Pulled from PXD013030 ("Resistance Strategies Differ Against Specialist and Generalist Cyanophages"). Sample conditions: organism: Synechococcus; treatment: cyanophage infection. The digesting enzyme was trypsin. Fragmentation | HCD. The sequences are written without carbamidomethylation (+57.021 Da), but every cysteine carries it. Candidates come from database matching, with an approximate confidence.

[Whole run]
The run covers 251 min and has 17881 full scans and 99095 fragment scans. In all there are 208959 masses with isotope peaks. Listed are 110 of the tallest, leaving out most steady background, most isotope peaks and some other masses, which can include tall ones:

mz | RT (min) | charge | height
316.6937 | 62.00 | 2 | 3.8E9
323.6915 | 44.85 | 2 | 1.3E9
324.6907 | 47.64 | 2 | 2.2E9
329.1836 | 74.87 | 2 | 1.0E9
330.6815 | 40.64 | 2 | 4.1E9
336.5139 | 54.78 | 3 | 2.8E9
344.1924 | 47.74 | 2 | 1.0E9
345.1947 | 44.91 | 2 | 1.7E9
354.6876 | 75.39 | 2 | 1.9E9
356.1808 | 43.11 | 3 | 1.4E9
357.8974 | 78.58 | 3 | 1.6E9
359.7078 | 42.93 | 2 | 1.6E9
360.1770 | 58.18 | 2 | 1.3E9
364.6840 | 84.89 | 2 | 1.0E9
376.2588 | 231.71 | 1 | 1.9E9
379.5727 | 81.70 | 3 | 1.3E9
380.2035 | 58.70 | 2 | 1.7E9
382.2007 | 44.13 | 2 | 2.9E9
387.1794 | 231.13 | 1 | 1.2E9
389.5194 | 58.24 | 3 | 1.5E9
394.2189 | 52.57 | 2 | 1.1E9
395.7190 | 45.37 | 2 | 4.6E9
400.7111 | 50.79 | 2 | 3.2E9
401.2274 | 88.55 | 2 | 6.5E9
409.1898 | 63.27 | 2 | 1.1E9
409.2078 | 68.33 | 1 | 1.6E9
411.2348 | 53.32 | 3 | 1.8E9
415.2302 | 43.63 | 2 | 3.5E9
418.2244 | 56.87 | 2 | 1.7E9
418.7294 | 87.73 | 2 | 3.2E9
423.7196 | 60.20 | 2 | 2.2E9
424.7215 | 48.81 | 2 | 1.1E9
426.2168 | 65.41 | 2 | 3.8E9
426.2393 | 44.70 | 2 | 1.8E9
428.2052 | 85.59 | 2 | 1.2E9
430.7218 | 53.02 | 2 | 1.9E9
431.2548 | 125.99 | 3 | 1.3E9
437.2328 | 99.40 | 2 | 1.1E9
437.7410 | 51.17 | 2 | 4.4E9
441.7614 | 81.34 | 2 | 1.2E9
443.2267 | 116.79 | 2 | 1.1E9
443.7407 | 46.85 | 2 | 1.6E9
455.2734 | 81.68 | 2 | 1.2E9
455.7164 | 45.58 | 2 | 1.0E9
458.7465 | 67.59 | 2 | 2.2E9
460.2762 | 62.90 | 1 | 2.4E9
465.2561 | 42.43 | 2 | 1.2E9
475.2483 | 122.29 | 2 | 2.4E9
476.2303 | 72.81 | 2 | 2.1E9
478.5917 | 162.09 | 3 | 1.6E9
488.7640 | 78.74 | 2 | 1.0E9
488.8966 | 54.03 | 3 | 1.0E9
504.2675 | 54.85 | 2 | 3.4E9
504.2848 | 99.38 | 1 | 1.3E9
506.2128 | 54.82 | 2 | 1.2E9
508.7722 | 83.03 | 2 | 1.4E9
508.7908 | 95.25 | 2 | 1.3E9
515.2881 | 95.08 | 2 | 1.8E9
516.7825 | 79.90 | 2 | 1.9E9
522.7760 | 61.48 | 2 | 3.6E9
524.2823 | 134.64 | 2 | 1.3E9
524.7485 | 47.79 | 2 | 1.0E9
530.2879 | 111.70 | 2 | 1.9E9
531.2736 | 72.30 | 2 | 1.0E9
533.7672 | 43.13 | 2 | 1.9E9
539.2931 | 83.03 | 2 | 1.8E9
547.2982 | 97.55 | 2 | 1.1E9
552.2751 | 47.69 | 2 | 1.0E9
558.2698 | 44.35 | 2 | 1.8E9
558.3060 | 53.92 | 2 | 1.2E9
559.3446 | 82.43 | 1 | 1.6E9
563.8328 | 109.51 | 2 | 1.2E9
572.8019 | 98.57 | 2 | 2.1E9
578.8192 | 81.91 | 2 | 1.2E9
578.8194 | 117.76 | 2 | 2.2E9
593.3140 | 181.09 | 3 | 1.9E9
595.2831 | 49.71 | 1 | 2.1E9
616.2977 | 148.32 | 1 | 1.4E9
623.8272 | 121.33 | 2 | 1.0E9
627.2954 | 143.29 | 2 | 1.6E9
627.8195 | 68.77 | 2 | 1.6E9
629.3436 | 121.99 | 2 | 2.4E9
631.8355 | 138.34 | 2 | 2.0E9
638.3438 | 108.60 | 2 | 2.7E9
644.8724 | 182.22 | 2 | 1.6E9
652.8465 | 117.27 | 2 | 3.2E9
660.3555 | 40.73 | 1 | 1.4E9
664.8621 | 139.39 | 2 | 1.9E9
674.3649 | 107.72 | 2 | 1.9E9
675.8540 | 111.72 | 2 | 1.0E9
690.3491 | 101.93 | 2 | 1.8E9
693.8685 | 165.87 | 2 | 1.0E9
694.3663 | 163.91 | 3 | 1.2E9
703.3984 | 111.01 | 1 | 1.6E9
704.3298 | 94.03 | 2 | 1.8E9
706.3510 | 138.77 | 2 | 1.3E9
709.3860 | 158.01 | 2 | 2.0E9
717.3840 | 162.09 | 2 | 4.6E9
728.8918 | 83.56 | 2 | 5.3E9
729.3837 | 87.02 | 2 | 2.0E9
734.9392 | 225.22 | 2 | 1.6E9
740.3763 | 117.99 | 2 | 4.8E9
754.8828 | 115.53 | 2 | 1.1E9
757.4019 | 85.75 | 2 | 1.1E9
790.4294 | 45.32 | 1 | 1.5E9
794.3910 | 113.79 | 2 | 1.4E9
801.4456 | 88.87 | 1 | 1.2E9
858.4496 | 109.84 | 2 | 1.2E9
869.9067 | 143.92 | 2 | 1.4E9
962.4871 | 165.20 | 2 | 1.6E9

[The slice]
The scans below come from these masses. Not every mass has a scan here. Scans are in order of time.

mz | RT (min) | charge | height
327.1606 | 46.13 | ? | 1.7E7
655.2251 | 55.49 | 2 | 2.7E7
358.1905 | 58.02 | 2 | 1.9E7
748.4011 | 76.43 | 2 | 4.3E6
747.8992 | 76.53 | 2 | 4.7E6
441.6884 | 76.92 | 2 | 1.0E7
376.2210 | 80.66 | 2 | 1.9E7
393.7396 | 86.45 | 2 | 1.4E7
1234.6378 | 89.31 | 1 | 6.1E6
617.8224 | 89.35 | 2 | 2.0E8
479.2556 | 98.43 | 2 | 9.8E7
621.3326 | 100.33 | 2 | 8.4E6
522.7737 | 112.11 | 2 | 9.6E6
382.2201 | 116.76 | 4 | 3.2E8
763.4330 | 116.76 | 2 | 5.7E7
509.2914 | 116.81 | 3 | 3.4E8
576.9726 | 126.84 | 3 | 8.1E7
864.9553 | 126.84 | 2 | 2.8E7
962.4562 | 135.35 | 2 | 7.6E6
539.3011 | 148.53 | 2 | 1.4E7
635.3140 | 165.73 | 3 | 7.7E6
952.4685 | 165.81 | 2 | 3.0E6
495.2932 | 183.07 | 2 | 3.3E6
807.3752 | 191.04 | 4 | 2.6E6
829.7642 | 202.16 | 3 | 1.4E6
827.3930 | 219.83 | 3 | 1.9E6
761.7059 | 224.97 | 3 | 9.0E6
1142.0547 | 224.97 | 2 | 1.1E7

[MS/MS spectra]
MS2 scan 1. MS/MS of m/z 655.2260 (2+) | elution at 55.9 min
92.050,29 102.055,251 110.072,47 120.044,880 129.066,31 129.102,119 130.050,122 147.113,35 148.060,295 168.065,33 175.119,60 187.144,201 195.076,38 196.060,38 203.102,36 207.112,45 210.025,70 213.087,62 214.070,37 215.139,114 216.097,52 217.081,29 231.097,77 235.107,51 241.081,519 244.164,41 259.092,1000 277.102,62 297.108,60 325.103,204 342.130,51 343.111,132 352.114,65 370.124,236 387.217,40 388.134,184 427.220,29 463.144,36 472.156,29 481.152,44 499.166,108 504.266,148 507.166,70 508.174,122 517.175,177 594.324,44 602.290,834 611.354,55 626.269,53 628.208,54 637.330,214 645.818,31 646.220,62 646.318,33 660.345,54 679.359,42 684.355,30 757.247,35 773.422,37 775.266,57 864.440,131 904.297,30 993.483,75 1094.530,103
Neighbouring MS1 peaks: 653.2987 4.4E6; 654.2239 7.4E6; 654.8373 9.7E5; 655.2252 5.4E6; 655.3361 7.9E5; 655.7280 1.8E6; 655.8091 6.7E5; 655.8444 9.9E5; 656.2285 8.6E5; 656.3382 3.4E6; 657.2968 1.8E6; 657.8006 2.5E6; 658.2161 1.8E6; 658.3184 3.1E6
Fragment annotation: no ion series assigned
Best candidate: none found

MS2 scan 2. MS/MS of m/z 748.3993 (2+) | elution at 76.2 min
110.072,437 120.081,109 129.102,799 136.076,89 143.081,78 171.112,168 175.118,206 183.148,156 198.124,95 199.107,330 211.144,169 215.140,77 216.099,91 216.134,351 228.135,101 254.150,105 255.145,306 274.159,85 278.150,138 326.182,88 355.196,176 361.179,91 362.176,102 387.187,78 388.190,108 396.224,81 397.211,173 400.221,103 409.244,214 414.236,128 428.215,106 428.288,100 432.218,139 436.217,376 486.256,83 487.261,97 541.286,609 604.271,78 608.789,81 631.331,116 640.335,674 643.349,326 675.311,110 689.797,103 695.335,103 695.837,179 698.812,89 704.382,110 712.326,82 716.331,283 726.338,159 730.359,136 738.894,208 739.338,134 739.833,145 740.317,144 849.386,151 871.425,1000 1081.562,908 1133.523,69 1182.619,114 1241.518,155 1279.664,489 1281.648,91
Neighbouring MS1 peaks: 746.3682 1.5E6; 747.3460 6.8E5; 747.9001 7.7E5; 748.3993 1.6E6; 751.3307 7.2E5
Fragment annotation:
mz,ion
175.118,y1
432.218,y3
604.271,y5
675.311,y6
871.425,y8
436.217,y8 2+
1081.562,y10
541.286,y10 2+
1182.619,y11
1279.664,y12
640.335,y12 2+
704.382,y13 2+
216.134,b2
414.236,b4
631.331,y12-H2O 2+
198.124,b2-H2O
199.107,b2-NH3
396.224,b4-H2O
397.211,b4-NH3
738.894,prec-H2O 2+
171.112,internal-VA
183.148,internal-PL-CO
211.144,internal-PL
228.135,internal-VAG
409.244,internal-PTPL
Best candidate: SKPTPLPVAGDQER via the M+1 peak [99%]

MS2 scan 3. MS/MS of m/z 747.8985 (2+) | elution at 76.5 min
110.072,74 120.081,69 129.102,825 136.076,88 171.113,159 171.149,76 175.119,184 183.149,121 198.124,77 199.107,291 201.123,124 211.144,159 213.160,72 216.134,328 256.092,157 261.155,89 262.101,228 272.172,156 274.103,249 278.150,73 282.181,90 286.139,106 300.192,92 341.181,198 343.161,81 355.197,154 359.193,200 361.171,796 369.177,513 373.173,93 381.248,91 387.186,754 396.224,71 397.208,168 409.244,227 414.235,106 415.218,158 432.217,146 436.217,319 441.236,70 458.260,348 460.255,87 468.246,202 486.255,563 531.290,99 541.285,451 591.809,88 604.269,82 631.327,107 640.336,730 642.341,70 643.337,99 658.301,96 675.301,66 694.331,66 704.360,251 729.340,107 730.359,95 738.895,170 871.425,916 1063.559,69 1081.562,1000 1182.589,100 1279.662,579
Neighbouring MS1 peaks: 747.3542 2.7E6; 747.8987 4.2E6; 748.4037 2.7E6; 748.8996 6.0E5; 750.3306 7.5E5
Fragment annotation:
mz,ion
175.119,y1
432.217,y3
604.269,y5
675.301,y6
871.425,y8
436.217,y8 2+
1081.562,y10
541.285,y10 2+
591.809,y11 2+
1279.662,y12
640.336,y12 2+
216.134,b2
414.235,b4
631.327,y12-H2O 2+
198.124,b2-H2O
199.107,b2-NH3
396.224,b4-H2O
397.208,b4-NH3
738.895,prec-H2O 2+
171.113,internal-VA
183.149,internal-PL-CO
211.144,internal-PL
343.161,internal-VAGD
381.248,internal-LPVA
409.244,internal-PTPL
Best candidate: SKPTPLPVAGDQER [99%]

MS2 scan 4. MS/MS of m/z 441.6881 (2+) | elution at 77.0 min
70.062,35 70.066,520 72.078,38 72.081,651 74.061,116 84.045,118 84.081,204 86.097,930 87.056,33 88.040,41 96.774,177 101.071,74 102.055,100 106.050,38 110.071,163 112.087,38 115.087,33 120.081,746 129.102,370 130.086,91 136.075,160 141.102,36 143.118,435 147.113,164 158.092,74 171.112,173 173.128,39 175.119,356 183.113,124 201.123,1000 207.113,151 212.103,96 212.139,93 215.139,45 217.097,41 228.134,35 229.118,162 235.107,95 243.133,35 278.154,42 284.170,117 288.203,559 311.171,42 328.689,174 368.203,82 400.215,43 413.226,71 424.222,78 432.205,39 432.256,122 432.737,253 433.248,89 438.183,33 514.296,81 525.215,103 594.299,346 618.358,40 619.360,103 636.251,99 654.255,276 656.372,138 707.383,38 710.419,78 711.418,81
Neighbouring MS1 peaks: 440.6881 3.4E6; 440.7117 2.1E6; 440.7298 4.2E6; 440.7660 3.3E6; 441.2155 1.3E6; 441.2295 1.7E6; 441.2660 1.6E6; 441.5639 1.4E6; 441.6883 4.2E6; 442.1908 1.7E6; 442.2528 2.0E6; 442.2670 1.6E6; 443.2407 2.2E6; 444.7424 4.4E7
Fragment annotation:
mz,ion
147.113,y1
278.154,y2
438.183,y3
525.215,y4
654.255,y5
229.118,b2
129.102,y1-H2O
130.086,y1-NH3
636.251,y5-H2O
88.040,a1
201.123,a2
84.045,imm(E-H2O)
84.081,imm(K-NH3)
86.097,imm(L/I)
102.055,imm(E)
Best candidate: DLESCMK [99%]

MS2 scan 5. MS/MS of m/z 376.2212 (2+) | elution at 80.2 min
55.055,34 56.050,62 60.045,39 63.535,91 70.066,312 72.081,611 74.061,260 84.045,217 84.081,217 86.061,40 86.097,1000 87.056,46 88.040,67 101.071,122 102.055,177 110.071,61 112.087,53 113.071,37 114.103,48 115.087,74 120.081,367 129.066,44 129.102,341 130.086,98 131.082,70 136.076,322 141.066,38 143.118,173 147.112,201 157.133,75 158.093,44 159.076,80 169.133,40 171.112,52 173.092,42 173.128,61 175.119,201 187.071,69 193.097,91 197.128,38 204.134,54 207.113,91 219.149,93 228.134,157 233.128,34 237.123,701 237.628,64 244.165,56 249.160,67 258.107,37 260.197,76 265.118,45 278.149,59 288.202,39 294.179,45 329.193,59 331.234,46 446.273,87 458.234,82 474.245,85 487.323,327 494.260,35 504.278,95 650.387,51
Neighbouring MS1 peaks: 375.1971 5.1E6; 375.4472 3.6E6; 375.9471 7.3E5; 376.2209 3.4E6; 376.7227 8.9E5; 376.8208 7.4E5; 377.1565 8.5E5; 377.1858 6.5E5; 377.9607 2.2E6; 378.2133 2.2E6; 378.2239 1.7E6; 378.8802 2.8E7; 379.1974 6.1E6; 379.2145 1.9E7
Fragment annotation:
mz,ion
147.112,y1
260.197,y2
331.234,y3
487.323,y5
244.165,y5 2+
650.387,y6
265.118,b2
129.102,y1-H2O
130.086,y1-NH3
74.061,a1
237.123,a2
143.118,internal-VA-CO
171.112,internal-VA
228.134,internal-GVA
72.081,imm(V)
84.081,imm(K-NH3)
86.097,imm(L/I)
136.076,imm(Y)
Best candidate: TYGVAIK [98%]

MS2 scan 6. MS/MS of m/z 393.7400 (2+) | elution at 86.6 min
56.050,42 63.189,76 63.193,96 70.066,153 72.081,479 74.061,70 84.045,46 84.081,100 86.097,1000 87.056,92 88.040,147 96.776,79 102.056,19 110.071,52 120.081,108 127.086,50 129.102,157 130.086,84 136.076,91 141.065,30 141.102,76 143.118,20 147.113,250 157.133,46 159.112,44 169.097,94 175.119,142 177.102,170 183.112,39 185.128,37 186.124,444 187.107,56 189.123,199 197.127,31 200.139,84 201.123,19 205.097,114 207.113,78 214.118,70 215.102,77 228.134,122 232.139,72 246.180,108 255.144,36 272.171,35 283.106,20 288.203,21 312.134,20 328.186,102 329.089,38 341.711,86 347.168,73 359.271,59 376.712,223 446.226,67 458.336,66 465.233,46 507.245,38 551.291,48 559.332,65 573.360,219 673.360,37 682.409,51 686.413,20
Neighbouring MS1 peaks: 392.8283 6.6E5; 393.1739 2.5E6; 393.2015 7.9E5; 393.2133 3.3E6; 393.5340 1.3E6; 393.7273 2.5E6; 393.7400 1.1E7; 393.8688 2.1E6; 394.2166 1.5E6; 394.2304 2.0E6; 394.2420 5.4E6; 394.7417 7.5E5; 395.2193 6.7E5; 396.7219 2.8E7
Fragment annotation:
mz,ion
147.113,y1
246.180,y2
458.336,y4
573.360,y5
214.118,b2
129.102,y1-H2O
130.086,y1-NH3
87.056,a1
186.124,a2
187.107,internal-VD-CO
215.102,internal-VD
328.186,internal-DVL
72.081,imm(V)
84.081,imm(K-NH3)
86.097,imm(L/I)
88.040,imm(D)
Best candidate: NVDVLVK [95%]

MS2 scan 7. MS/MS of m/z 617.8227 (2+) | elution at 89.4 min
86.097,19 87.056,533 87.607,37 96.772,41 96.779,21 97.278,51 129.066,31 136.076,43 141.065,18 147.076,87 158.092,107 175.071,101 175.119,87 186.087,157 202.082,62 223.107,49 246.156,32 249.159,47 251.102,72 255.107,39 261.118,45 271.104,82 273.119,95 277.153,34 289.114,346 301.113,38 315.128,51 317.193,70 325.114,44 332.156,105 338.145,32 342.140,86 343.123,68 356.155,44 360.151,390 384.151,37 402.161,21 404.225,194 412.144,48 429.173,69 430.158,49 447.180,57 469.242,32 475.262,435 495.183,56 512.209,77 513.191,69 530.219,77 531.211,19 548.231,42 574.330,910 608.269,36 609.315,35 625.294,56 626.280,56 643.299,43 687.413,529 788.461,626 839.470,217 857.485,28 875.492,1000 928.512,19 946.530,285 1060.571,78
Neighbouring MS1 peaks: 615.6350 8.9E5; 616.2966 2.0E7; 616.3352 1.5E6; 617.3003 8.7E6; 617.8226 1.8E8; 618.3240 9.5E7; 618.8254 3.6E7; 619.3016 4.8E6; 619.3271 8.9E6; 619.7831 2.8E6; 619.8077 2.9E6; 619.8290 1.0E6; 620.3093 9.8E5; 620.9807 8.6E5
Fragment annotation:
mz,ion
175.119,y1
246.156,y2
317.193,y3
404.225,y4
475.262,y5
574.330,y6
687.413,y7
788.461,y8
875.492,y9
946.530,y10
1060.571,y11
175.071,b2
289.114,b3
360.151,b4
447.180,b5
548.231,b6
158.092,y1-NH3
857.485,y9-H2O
928.512,y10-H2O
271.104,b3-H2O
342.140,b4-H2O
343.123,b4-NH3
429.173,b5-H2O
430.158,b5-NH3
530.219,b6-H2O
643.299,b7-H2O
147.076,a2
261.118,a3
332.156,a4
186.087,internal-NA
202.082,internal-SN
255.107,internal-SNA-H2O
273.119,internal-SNA
86.097,imm(L/I)
87.056,imm(N)
Best candidate: SSNASTIVASAAR [99%]

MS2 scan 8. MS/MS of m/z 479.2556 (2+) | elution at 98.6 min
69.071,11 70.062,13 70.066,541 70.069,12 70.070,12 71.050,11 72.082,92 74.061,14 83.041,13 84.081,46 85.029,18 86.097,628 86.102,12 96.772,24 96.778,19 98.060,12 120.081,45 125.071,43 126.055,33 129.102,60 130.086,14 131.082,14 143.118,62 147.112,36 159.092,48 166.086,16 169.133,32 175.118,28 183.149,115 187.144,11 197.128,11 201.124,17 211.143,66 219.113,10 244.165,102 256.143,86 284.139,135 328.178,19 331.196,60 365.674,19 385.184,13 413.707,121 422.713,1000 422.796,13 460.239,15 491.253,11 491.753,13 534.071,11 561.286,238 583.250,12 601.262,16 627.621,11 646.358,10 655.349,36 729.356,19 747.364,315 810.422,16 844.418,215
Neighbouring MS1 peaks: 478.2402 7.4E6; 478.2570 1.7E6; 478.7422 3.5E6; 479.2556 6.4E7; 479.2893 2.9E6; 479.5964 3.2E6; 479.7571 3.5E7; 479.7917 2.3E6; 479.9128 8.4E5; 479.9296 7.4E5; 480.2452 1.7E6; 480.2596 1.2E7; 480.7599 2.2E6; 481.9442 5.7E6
Fragment annotation: no ion series assigned
Best candidate: unknown

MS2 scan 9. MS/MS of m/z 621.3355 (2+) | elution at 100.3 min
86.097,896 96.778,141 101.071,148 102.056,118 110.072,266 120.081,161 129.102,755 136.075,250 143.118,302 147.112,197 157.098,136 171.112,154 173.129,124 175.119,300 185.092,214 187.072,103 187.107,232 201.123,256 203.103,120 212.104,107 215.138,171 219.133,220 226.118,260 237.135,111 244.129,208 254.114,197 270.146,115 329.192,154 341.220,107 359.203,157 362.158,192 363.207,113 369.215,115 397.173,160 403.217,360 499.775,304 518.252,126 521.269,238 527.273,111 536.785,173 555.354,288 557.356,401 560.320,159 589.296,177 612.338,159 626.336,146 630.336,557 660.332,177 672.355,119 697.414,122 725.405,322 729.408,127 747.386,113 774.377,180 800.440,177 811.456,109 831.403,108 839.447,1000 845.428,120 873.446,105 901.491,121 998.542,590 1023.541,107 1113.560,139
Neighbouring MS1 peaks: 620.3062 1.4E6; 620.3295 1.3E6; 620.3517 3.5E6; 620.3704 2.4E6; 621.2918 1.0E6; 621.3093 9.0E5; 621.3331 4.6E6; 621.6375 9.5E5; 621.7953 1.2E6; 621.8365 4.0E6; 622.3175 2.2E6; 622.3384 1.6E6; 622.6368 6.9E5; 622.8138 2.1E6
Fragment annotation:
mz,ion
175.119,y1
630.336,y5
729.408,y6
800.440,y7
901.491,y8
998.542,y9
499.775,y9 2+
1113.560,y10
244.129,b2
612.338,b6
329.192,y3-H2O
226.118,b2-H2O
270.146,internal-PTA
369.215,internal-PTAV
Best candidate: KDPTAVPWTAR [99%]

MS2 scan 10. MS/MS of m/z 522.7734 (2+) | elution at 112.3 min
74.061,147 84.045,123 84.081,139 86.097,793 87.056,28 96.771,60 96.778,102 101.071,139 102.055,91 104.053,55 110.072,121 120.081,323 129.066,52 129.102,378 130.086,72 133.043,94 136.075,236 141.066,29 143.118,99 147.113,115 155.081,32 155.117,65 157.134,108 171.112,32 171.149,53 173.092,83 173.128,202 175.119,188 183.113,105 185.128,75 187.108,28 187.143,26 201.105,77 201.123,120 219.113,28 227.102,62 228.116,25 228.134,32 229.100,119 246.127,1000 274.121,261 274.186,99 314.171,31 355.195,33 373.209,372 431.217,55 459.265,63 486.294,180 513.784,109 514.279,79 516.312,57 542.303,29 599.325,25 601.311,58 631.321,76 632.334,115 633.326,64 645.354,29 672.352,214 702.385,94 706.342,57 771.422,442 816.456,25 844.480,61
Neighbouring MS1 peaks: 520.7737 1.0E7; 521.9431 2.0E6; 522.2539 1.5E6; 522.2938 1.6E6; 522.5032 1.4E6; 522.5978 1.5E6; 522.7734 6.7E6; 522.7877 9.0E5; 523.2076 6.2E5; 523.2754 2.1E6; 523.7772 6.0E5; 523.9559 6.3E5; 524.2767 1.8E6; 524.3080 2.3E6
Fragment annotation:
mz,ion
147.113,y1
373.209,y3
486.294,y4
601.311,y5
672.352,y6
771.422,y7
274.121,b2
129.102,y1-H2O
130.086,y1-NH3
355.195,y3-H2O
133.043,a1
246.127,a2
143.118,internal-VA-CO
171.112,internal-VA
227.102,internal-PE
84.045,imm(E-H2O)
84.081,imm(K-NH3)
86.097,imm(L/I)
102.055,imm(E)
Best candidate: CIVADLPEK [99%]

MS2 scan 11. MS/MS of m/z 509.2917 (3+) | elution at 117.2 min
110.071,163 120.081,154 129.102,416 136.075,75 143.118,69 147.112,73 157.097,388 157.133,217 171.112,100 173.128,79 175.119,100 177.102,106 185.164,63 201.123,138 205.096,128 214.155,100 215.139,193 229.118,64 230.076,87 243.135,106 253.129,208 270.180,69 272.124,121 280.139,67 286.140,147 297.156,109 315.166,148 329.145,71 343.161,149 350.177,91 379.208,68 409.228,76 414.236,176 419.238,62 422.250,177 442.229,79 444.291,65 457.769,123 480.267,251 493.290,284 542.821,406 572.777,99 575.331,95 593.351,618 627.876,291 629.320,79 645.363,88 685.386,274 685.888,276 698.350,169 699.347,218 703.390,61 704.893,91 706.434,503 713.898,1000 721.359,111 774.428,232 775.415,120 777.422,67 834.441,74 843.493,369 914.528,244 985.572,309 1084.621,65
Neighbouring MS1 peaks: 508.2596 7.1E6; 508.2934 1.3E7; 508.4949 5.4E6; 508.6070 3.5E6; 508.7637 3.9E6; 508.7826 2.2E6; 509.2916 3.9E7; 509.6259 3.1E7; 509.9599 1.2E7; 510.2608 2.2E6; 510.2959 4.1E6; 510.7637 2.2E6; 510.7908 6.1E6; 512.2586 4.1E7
Fragment annotation:
mz,ion
253.129,y2
409.228,y3
480.267,y4
593.351,y5
706.434,y6
843.493,y7
422.250,y7 2+
914.528,y8
457.769,y8 2+
985.572,y9
493.290,y9 2+
542.821,y10 2+
627.876,y12 2+
685.386,y13 2+
713.898,y14 2+
157.097,b2
272.124,b3
329.145,b4
442.229,b5
704.893,y14-H2O 2+
129.102,a2
414.236,a5
143.118,internal-GL-CO
171.112,internal-GL
230.076,internal-GDG
270.180,internal-GLV
280.139,internal-AAH
286.140,internal-DGL
343.161,internal-GDGL
379.208,internal-VAAH
110.071,imm(H)
685.888,y13 2+ 13C
Best candidate: VGDGLVAAHIIARPH [99%]

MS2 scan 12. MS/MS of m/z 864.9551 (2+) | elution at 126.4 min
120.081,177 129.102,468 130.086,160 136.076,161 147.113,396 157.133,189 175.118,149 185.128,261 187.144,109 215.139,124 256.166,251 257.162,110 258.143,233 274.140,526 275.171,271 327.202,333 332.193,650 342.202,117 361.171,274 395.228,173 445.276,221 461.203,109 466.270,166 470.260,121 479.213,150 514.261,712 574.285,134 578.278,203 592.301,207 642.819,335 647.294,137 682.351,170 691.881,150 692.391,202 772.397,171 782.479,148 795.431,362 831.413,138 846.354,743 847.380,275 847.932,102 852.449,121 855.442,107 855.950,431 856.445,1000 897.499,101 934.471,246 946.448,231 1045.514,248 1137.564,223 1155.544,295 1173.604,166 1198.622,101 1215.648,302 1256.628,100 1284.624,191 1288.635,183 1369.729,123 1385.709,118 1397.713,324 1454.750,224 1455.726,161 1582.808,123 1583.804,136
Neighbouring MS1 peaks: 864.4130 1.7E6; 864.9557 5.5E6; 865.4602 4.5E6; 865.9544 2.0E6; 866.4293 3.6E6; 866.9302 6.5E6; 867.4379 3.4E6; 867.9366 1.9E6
Fragment annotation:
mz,ion
147.113,y1
275.171,y2
332.193,y3
445.276,y4
934.471,y9
1215.648,y12
514.261,b4
682.351,b6
795.431,b7
852.449,b8
1137.564,b11
1284.624,b12
642.819,b12 2+
1397.713,b13
1454.750,b14
1582.808,b15
129.102,y1-H2O
130.086,y1-NH3
257.162,y2-H2O
258.143,y2-NH3
1198.622,y12-NH3
1256.628,a12
1369.729,a13
855.950,prec-H2O 2+
856.445,prec-NH3 2+
157.133,internal-AL-CO
185.128,internal-AL
120.081,imm(F)
1583.804,b15 13C
Best candidate: REVEPALGNGNFLGQK [99%]

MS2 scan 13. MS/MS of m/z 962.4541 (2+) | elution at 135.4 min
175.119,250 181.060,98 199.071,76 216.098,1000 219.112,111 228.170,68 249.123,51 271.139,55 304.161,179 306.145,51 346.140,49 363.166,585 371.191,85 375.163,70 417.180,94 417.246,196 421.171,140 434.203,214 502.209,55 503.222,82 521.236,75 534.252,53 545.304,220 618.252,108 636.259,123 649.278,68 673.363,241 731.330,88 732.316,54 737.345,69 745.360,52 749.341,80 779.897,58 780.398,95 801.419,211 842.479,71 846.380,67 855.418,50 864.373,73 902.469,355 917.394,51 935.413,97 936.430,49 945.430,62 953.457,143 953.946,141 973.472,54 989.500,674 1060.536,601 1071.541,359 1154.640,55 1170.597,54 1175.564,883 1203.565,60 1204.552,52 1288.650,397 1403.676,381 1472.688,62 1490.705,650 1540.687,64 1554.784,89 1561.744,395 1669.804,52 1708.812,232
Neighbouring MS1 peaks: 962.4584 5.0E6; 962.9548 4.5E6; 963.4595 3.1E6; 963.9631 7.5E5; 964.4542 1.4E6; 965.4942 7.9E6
Fragment annotation:
mz,ion
175.119,y1
304.161,y2
417.246,y3
545.304,y4
673.363,y5
801.419,y6
902.469,y7
989.500,y8
1060.536,y9
1175.564,y10
1288.650,y11
1403.676,y12
1490.705,y13
1561.744,y14
1708.812,y15
216.098,b2
363.166,b3
434.203,b4
521.236,b5
636.259,b6
749.341,b7
864.373,b8
935.413,b9
1472.688,y13-H2O
737.345,y13-NH3 2+
199.071,b2-NH3
346.140,b3-NH3
417.180,b4-NH3
503.222,b5-H2O
618.252,b6-H2O
731.330,b7-H2O
732.316,b7-NH3
917.394,b9-H2O
953.457,prec-H2O 2+
953.946,prec-NH3 2+
219.112,internal-FA
306.145,internal-FAS
371.191,internal-QLE
421.171,internal-FASD
Best candidate: SQFASDLDASTQQQLER [99%]

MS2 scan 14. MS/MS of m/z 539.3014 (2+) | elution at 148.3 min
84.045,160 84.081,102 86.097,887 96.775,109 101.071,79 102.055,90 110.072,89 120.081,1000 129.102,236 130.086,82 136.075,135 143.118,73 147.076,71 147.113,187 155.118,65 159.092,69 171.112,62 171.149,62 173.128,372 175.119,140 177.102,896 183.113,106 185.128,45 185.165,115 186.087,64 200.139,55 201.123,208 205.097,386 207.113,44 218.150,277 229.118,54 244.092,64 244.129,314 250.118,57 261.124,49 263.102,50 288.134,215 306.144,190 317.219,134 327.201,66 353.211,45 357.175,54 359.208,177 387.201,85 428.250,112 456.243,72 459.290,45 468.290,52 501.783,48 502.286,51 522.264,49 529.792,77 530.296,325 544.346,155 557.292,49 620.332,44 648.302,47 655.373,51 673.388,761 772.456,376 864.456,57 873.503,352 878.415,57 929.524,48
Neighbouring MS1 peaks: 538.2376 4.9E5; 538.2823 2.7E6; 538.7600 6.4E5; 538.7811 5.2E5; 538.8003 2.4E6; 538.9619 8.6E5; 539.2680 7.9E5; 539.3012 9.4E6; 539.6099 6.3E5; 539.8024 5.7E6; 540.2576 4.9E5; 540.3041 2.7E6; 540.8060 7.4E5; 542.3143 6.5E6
Fragment annotation:
mz,ion
147.113,y1
218.150,y2
317.219,y3
544.346,y5
673.388,y6
772.456,y7
873.503,y8
205.097,b2
306.144,b3
648.302,b6
129.102,y1-H2O
130.086,y1-NH3
200.139,y2-H2O
201.123,y2-NH3
655.373,y6-H2O
428.250,y8-H2O 2+
501.783,y9-H2O 2+
288.134,b3-H2O
387.201,b4-H2O
177.102,a2
530.296,prec-H2O 2+
143.118,internal-VA-CO
171.112,internal-VA
229.118,internal-VE
244.092,internal-EN
327.201,internal-NLV
357.175,internal-ENL
456.243,internal-VENL
84.045,imm(E-H2O)
84.081,imm(K-NH3)
86.097,imm(L/I)
102.055,imm(E)
120.081,imm(F)
502.286,y9-H2O 2+ 13C
Best candidate: GFTVENLVAK [99%]

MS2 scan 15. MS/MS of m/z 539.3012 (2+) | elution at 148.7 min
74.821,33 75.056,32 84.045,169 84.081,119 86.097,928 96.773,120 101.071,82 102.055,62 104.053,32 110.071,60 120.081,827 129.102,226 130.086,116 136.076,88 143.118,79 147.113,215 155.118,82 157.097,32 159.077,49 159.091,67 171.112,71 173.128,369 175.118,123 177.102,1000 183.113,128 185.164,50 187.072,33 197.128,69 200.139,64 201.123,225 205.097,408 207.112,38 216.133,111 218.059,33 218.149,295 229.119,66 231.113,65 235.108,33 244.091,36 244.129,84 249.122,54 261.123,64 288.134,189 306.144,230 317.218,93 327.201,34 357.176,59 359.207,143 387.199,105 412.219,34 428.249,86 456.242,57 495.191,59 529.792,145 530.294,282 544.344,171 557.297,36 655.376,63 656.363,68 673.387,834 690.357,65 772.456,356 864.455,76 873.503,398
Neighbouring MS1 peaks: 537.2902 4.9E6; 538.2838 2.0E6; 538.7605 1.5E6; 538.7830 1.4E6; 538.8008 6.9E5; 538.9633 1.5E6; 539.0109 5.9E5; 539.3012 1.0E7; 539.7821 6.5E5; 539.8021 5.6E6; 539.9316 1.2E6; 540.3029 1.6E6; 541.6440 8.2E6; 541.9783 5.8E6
The same precursor as scan 14 and at about the same time. Recurring here: that scan's b3, y1, y2, y3, y5, y6, y7 and y8.
Fragment annotation:
mz,ion
147.113,y1
218.149,y2
317.218,y3
544.344,y5
673.387,y6
772.456,y7
873.503,y8
205.097,b2
306.144,b3
129.102,y1-H2O
130.086,y1-NH3
200.139,y2-H2O
201.123,y2-NH3
655.376,y6-H2O
656.363,y6-NH3
428.249,y8-H2O 2+
288.134,b3-H2O
387.199,b4-H2O
177.102,a2
530.294,prec-H2O 2+
143.118,internal-VA-CO
171.112,internal-VA
229.119,internal-VE
231.113,internal-FT-H2O
244.091,internal-EN
249.122,internal-FT
327.201,internal-NLV
357.176,internal-ENL
456.242,internal-VENL
84.045,imm(E-H2O)
84.081,imm(K-NH3)
86.097,imm(L/I)
102.055,imm(E)
120.081,imm(F)
Best candidate: GFTVENLVAK [99%]

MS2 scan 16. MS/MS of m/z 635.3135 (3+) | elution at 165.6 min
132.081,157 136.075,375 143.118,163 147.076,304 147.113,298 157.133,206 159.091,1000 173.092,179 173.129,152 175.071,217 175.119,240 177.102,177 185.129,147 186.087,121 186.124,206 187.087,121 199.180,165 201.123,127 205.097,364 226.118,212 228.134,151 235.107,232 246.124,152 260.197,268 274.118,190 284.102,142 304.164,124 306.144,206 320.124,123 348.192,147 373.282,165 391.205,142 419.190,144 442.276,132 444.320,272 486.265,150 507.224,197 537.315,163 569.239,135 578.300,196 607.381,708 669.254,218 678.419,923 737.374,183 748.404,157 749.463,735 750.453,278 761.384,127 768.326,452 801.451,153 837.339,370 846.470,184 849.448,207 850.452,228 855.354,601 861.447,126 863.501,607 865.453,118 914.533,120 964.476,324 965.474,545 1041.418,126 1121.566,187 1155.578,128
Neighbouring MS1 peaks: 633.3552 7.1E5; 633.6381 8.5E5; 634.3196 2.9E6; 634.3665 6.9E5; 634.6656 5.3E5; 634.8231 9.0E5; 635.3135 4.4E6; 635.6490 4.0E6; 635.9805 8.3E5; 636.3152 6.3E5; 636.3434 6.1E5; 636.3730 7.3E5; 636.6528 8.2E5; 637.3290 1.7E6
Fragment annotation:
mz,ion
147.113,y1
260.197,y2
373.282,y3
444.320,y4
607.381,y5
678.419,y6
749.463,y7
863.501,y8
865.453,y16 2+
175.071,b2
669.254,b7
768.326,b8
855.354,b9
846.470,y8-NH3
837.339,b9-H2O
569.239,b11-H2O 2+
147.076,a2
157.133,internal-AL-CO
185.129,internal-AL
186.087,internal-NA
235.107,internal-AY
246.124,internal-SW-CO
274.118,internal-SW
306.144,internal-AAY
348.192,internal-YAL
136.075,imm(Y)
159.091,imm(W)
Best candidate: SSGNAHDVSWNAAYALIK [99%]
Apparently also in the isolation window: FGVDTLPEFSR (2+), giving y1 175.119, b2 205.097, b3 304.164, b4 419.190, y6 748.404, y7 849.448, y8 964.476

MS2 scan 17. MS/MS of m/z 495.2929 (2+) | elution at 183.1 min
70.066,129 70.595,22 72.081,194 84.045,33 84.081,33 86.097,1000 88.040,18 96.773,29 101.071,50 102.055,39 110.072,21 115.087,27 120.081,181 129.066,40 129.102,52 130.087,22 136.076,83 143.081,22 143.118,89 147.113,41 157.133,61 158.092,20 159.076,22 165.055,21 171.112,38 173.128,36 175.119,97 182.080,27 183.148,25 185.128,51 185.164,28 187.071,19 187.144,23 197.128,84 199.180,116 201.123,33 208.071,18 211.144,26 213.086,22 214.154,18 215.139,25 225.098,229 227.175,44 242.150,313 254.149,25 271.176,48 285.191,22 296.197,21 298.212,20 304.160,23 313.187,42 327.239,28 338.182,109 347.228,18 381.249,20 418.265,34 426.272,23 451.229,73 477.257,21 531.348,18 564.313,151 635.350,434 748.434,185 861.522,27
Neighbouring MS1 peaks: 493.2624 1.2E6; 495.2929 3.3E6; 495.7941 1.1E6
Fragment annotation:
mz,ion
175.119,y1
304.160,y2
451.229,y3
564.313,y4
635.350,y5
748.434,y6
861.522,y7
129.066,b2
242.150,b3
426.272,b5
158.092,y1-NH3
101.071,a2
214.154,a3
157.133,internal-AL-CO
185.128,internal-AL
199.180,internal-LI-CO
227.175,internal-LI
298.212,internal-ALI
84.045,imm(E-H2O)
86.097,imm(L/I)
102.055,imm(E)
120.081,imm(F)
Best candidate: GALIALFER [99%]

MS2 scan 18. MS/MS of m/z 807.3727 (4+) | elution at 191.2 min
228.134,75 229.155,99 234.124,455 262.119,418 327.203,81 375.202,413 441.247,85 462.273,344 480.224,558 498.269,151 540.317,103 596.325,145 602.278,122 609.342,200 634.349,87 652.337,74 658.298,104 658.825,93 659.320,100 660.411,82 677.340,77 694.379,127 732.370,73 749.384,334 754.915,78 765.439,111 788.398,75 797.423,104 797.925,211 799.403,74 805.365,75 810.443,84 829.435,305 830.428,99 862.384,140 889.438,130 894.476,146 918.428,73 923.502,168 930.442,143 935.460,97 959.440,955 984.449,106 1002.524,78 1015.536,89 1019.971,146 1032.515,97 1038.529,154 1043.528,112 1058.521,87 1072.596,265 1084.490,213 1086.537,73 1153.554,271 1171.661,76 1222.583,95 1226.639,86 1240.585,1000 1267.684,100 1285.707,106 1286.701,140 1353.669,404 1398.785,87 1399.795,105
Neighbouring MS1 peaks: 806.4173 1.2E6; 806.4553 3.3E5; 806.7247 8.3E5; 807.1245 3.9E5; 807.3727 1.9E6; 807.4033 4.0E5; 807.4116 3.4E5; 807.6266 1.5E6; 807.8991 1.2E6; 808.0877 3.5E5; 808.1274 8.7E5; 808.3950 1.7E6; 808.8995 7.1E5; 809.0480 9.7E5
Fragment annotation:
mz,ion
498.269,y4
658.298,y5
805.365,y6
862.384,y7
959.440,y8
480.224,y8 2+
930.442,b9
1043.528,b10
602.278,b11 2+
658.825,b12 2+
984.449,b18 2+
1019.971,b19 2+
1084.490,b20 2+
1240.585,y11-H2O
918.428,b17-H2O 2+
1015.536,a10
659.320,b12 2+ 13C
Best candidate: LAHHGEEGVLCLFSDSTNAEVPGFCPPER via the M+1 peak [90%]

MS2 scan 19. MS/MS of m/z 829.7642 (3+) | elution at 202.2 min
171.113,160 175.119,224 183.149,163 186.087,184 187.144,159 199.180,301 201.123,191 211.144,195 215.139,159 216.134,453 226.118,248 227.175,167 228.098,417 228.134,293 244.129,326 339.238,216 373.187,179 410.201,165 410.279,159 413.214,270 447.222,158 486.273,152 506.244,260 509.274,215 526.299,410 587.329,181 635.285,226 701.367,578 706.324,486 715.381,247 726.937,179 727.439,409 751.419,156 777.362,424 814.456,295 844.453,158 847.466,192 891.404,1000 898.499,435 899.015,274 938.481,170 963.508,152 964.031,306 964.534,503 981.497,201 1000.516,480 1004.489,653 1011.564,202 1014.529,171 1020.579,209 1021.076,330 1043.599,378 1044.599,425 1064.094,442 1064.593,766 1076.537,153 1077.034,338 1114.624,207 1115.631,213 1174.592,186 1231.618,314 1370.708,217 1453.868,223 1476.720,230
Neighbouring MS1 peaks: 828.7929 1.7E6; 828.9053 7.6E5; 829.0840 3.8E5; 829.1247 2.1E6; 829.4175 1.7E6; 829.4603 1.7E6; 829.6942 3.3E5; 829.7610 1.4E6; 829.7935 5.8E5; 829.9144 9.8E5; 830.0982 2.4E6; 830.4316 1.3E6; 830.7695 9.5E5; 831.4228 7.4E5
Fragment annotation:
mz,ion
506.244,y4
635.285,y5
706.324,y6
777.362,y7
891.404,y8
1004.489,y9
1174.592,y11
1231.618,y12
1476.720,y15
981.497,y19 2+
228.134,b2
413.214,b4
526.299,b5
1011.564,b9
1370.708,b14
509.274,b5-NH3
373.187,internal-PQF
486.273,internal-LPQF
Best candidate: LNGQLPQFIGSTGGLLNAAETEEK [99%]

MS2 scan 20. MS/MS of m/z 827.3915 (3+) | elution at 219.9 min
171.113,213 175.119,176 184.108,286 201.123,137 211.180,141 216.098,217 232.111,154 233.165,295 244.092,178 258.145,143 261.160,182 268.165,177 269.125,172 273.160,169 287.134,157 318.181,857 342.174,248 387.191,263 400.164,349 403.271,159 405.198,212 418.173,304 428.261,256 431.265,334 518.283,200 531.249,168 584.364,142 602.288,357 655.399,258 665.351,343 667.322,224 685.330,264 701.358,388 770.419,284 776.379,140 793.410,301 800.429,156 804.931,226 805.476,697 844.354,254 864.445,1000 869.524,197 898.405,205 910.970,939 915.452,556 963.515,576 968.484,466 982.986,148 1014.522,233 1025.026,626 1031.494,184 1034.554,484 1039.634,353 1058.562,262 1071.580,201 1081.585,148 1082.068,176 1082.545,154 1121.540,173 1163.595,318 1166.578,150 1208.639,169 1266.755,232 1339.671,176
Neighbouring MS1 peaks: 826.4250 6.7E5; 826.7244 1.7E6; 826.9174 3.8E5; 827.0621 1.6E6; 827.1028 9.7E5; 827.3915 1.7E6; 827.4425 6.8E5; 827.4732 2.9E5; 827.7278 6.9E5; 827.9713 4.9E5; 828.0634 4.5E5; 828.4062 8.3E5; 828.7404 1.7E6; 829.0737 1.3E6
Fragment annotation:
mz,ion
405.198,y3
518.283,y4
665.351,y5
793.410,y6
864.445,y7
963.515,y8
1034.554,y9
1163.595,y10
1031.494,y19 2+
287.134,b4
418.173,b5
685.330,b8
258.145,y2-H2O
387.191,y3-H2O
776.379,y6-NH3
269.125,b4-H2O
400.164,b5-H2O
667.322,b8-H2O
216.098,internal-GGT
268.165,internal-PAV
Best candidate: AGGTMPAVMN(deam)AANEEAVAQFLEEK via the M+1 peak [45%]; AGGTMPAVMNAAN(deam)EEAVAQFLEEK via the M+1 peak [40%]; AGGTMPAVMNAANEEAVAQFLEEK via the M+2 peak [5%]
Deamidation and a 13C precursor both add about 1 Da.

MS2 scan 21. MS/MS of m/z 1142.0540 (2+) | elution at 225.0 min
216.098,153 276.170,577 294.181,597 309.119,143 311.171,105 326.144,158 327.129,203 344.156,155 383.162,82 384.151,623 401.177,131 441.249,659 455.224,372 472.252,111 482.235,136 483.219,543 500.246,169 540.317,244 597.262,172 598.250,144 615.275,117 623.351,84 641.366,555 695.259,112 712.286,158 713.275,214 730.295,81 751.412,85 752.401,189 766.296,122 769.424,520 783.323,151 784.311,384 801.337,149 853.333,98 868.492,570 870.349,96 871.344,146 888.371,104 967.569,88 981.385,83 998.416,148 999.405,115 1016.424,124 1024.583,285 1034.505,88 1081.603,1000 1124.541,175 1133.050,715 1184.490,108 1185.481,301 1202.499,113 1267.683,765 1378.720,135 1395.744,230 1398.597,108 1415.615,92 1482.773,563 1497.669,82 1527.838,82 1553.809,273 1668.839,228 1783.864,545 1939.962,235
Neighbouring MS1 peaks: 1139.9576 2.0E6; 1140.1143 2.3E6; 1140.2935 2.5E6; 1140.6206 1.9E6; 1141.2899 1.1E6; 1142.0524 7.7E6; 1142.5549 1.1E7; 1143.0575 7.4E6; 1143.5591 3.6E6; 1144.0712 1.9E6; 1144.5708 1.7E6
Fragment annotation:
mz,ion
294.181,y2
441.249,y3
540.317,y4
641.366,y5
769.424,y6
868.492,y7
967.569,y8
1024.583,y9
1081.603,y10
1267.683,y11
1395.744,y12
1482.773,y13
1553.809,y14
1668.839,y15
1783.864,y16
1939.962,y18
1034.505,y19 2+
216.098,b2
344.156,b3
401.177,b4
500.246,b5
615.275,b6
730.295,b7
801.337,b8
888.371,b9
1016.424,b10
1202.499,b11
1415.615,b14
276.170,y2-H2O
623.351,y5-H2O
751.412,y6-H2O
752.401,y6-NH3
1378.720,y12-NH3
326.144,b3-H2O
327.129,b3-NH3
384.151,b4-NH3
482.235,b5-H2O
483.219,b5-NH3
597.262,b6-H2O
598.250,b6-NH3
712.286,b7-H2O
713.275,b7-NH3
783.323,b8-H2O
784.311,b8-NH3
871.344,b9-NH3
998.416,b10-H2O
999.405,b10-NH3
1184.490,b11-H2O
1185.481,b11-NH3
1398.597,b14-NH3
1497.669,b15-NH3
472.252,a5
1133.050,prec-H2O 2+
Best candidate: QSQGVDDASQWGGVVQTVFKF [99%]

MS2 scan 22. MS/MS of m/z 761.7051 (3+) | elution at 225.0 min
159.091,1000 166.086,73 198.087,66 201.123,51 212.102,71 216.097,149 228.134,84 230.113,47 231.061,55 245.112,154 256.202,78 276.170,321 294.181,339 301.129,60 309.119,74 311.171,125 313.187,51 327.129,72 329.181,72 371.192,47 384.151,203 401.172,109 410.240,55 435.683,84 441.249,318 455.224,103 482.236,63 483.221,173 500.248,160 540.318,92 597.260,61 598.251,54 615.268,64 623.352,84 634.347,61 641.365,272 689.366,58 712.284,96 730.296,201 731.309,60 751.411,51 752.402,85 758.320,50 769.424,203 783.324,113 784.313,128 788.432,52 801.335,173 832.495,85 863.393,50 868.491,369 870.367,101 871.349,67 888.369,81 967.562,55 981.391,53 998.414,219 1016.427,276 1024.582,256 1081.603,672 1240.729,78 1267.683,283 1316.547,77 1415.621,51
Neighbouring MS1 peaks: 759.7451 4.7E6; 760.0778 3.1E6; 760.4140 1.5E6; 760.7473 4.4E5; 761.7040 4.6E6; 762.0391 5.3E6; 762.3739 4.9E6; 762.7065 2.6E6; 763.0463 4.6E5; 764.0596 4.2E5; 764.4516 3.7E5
The same neutral mass as scan 21, at another charge and at about the same time. Recurring here: scan 21's y4, y5, y6, y7, y8, y9, y10 and y11.
Fragment annotation:
mz,ion
166.086,y1
294.181,y2
441.249,y3
540.318,y4
641.365,y5
769.424,y6
868.491,y7
967.562,y8
1024.582,y9
1081.603,y10
1267.683,y11
634.347,y11 2+
216.097,b2
500.248,b5
615.268,b6
730.296,b7
801.335,b8
888.369,b9
1016.427,b10
1316.547,b13
1415.621,b14
276.170,y2-H2O
623.352,y5-H2O
751.411,y6-H2O
752.402,y6-NH3
689.366,y12-H2O 2+
198.087,b2-H2O
327.129,b3-NH3
384.151,b4-NH3
482.236,b5-H2O
483.221,b5-NH3
597.260,b6-H2O
598.251,b6-NH3
712.284,b7-H2O
783.324,b8-H2O
784.313,b8-NH3
871.349,b9-NH3
998.414,b10-H2O
201.123,internal-TV
212.102,internal-QT-H2O
228.134,internal-VQ
230.113,internal-QT
231.061,internal-DD
301.129,internal-WGG
311.171,internal-VQT-H2O
313.187,internal-GGVV
329.181,internal-VQT
159.091,imm(W)
Best candidate: QSQGVDDASQWGGVVQTVFKF [99%]

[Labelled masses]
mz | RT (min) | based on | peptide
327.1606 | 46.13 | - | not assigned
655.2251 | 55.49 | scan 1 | not assigned
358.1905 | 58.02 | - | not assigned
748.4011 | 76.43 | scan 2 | SKPTPLPVAGDQER via the M+1 peak
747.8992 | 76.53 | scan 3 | SKPTPLPVAGDQER
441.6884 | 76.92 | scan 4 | DLESCMK
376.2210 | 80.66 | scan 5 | TYGVAIK
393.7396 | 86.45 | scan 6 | NVDVLVK
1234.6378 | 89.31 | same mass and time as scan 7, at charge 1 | SSNASTIVASAAR
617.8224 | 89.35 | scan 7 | SSNASTIVASAAR
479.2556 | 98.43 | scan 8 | not assigned
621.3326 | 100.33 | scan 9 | KDPTAVPWTAR
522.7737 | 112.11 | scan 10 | CIVADLPEK
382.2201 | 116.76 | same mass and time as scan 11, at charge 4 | VGDGLVAAHIIARPH
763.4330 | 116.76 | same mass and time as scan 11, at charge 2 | VGDGLVAAHIIARPH
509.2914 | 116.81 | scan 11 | VGDGLVAAHIIARPH
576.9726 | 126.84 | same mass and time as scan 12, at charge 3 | REVEPALGNGNFLGQK
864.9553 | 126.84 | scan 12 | REVEPALGNGNFLGQK
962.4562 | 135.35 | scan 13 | SQFASDLDASTQQQLER
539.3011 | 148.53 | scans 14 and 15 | GFTVENLVAK
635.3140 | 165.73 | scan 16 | SSGNAHDVSWNAAYALIK
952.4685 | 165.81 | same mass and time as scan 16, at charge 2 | SSGNAHDVSWNAAYALIK
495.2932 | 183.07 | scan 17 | GALIALFER
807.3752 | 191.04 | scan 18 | LAHHGEEGVLCLFSDSTNAEVPGFCPPER via the M+1 peak
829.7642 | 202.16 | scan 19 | LNGQLPQFIGSTGGLLNAAETEEK
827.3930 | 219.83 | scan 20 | AGGTMPAVMN(deam)AANEEAVAQFLEEK via the M+1 peak (uncertain)
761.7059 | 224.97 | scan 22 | QSQGVDDASQWGGVVQTVFKF
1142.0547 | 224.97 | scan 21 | QSQGVDDASQWGGVVQTVFKF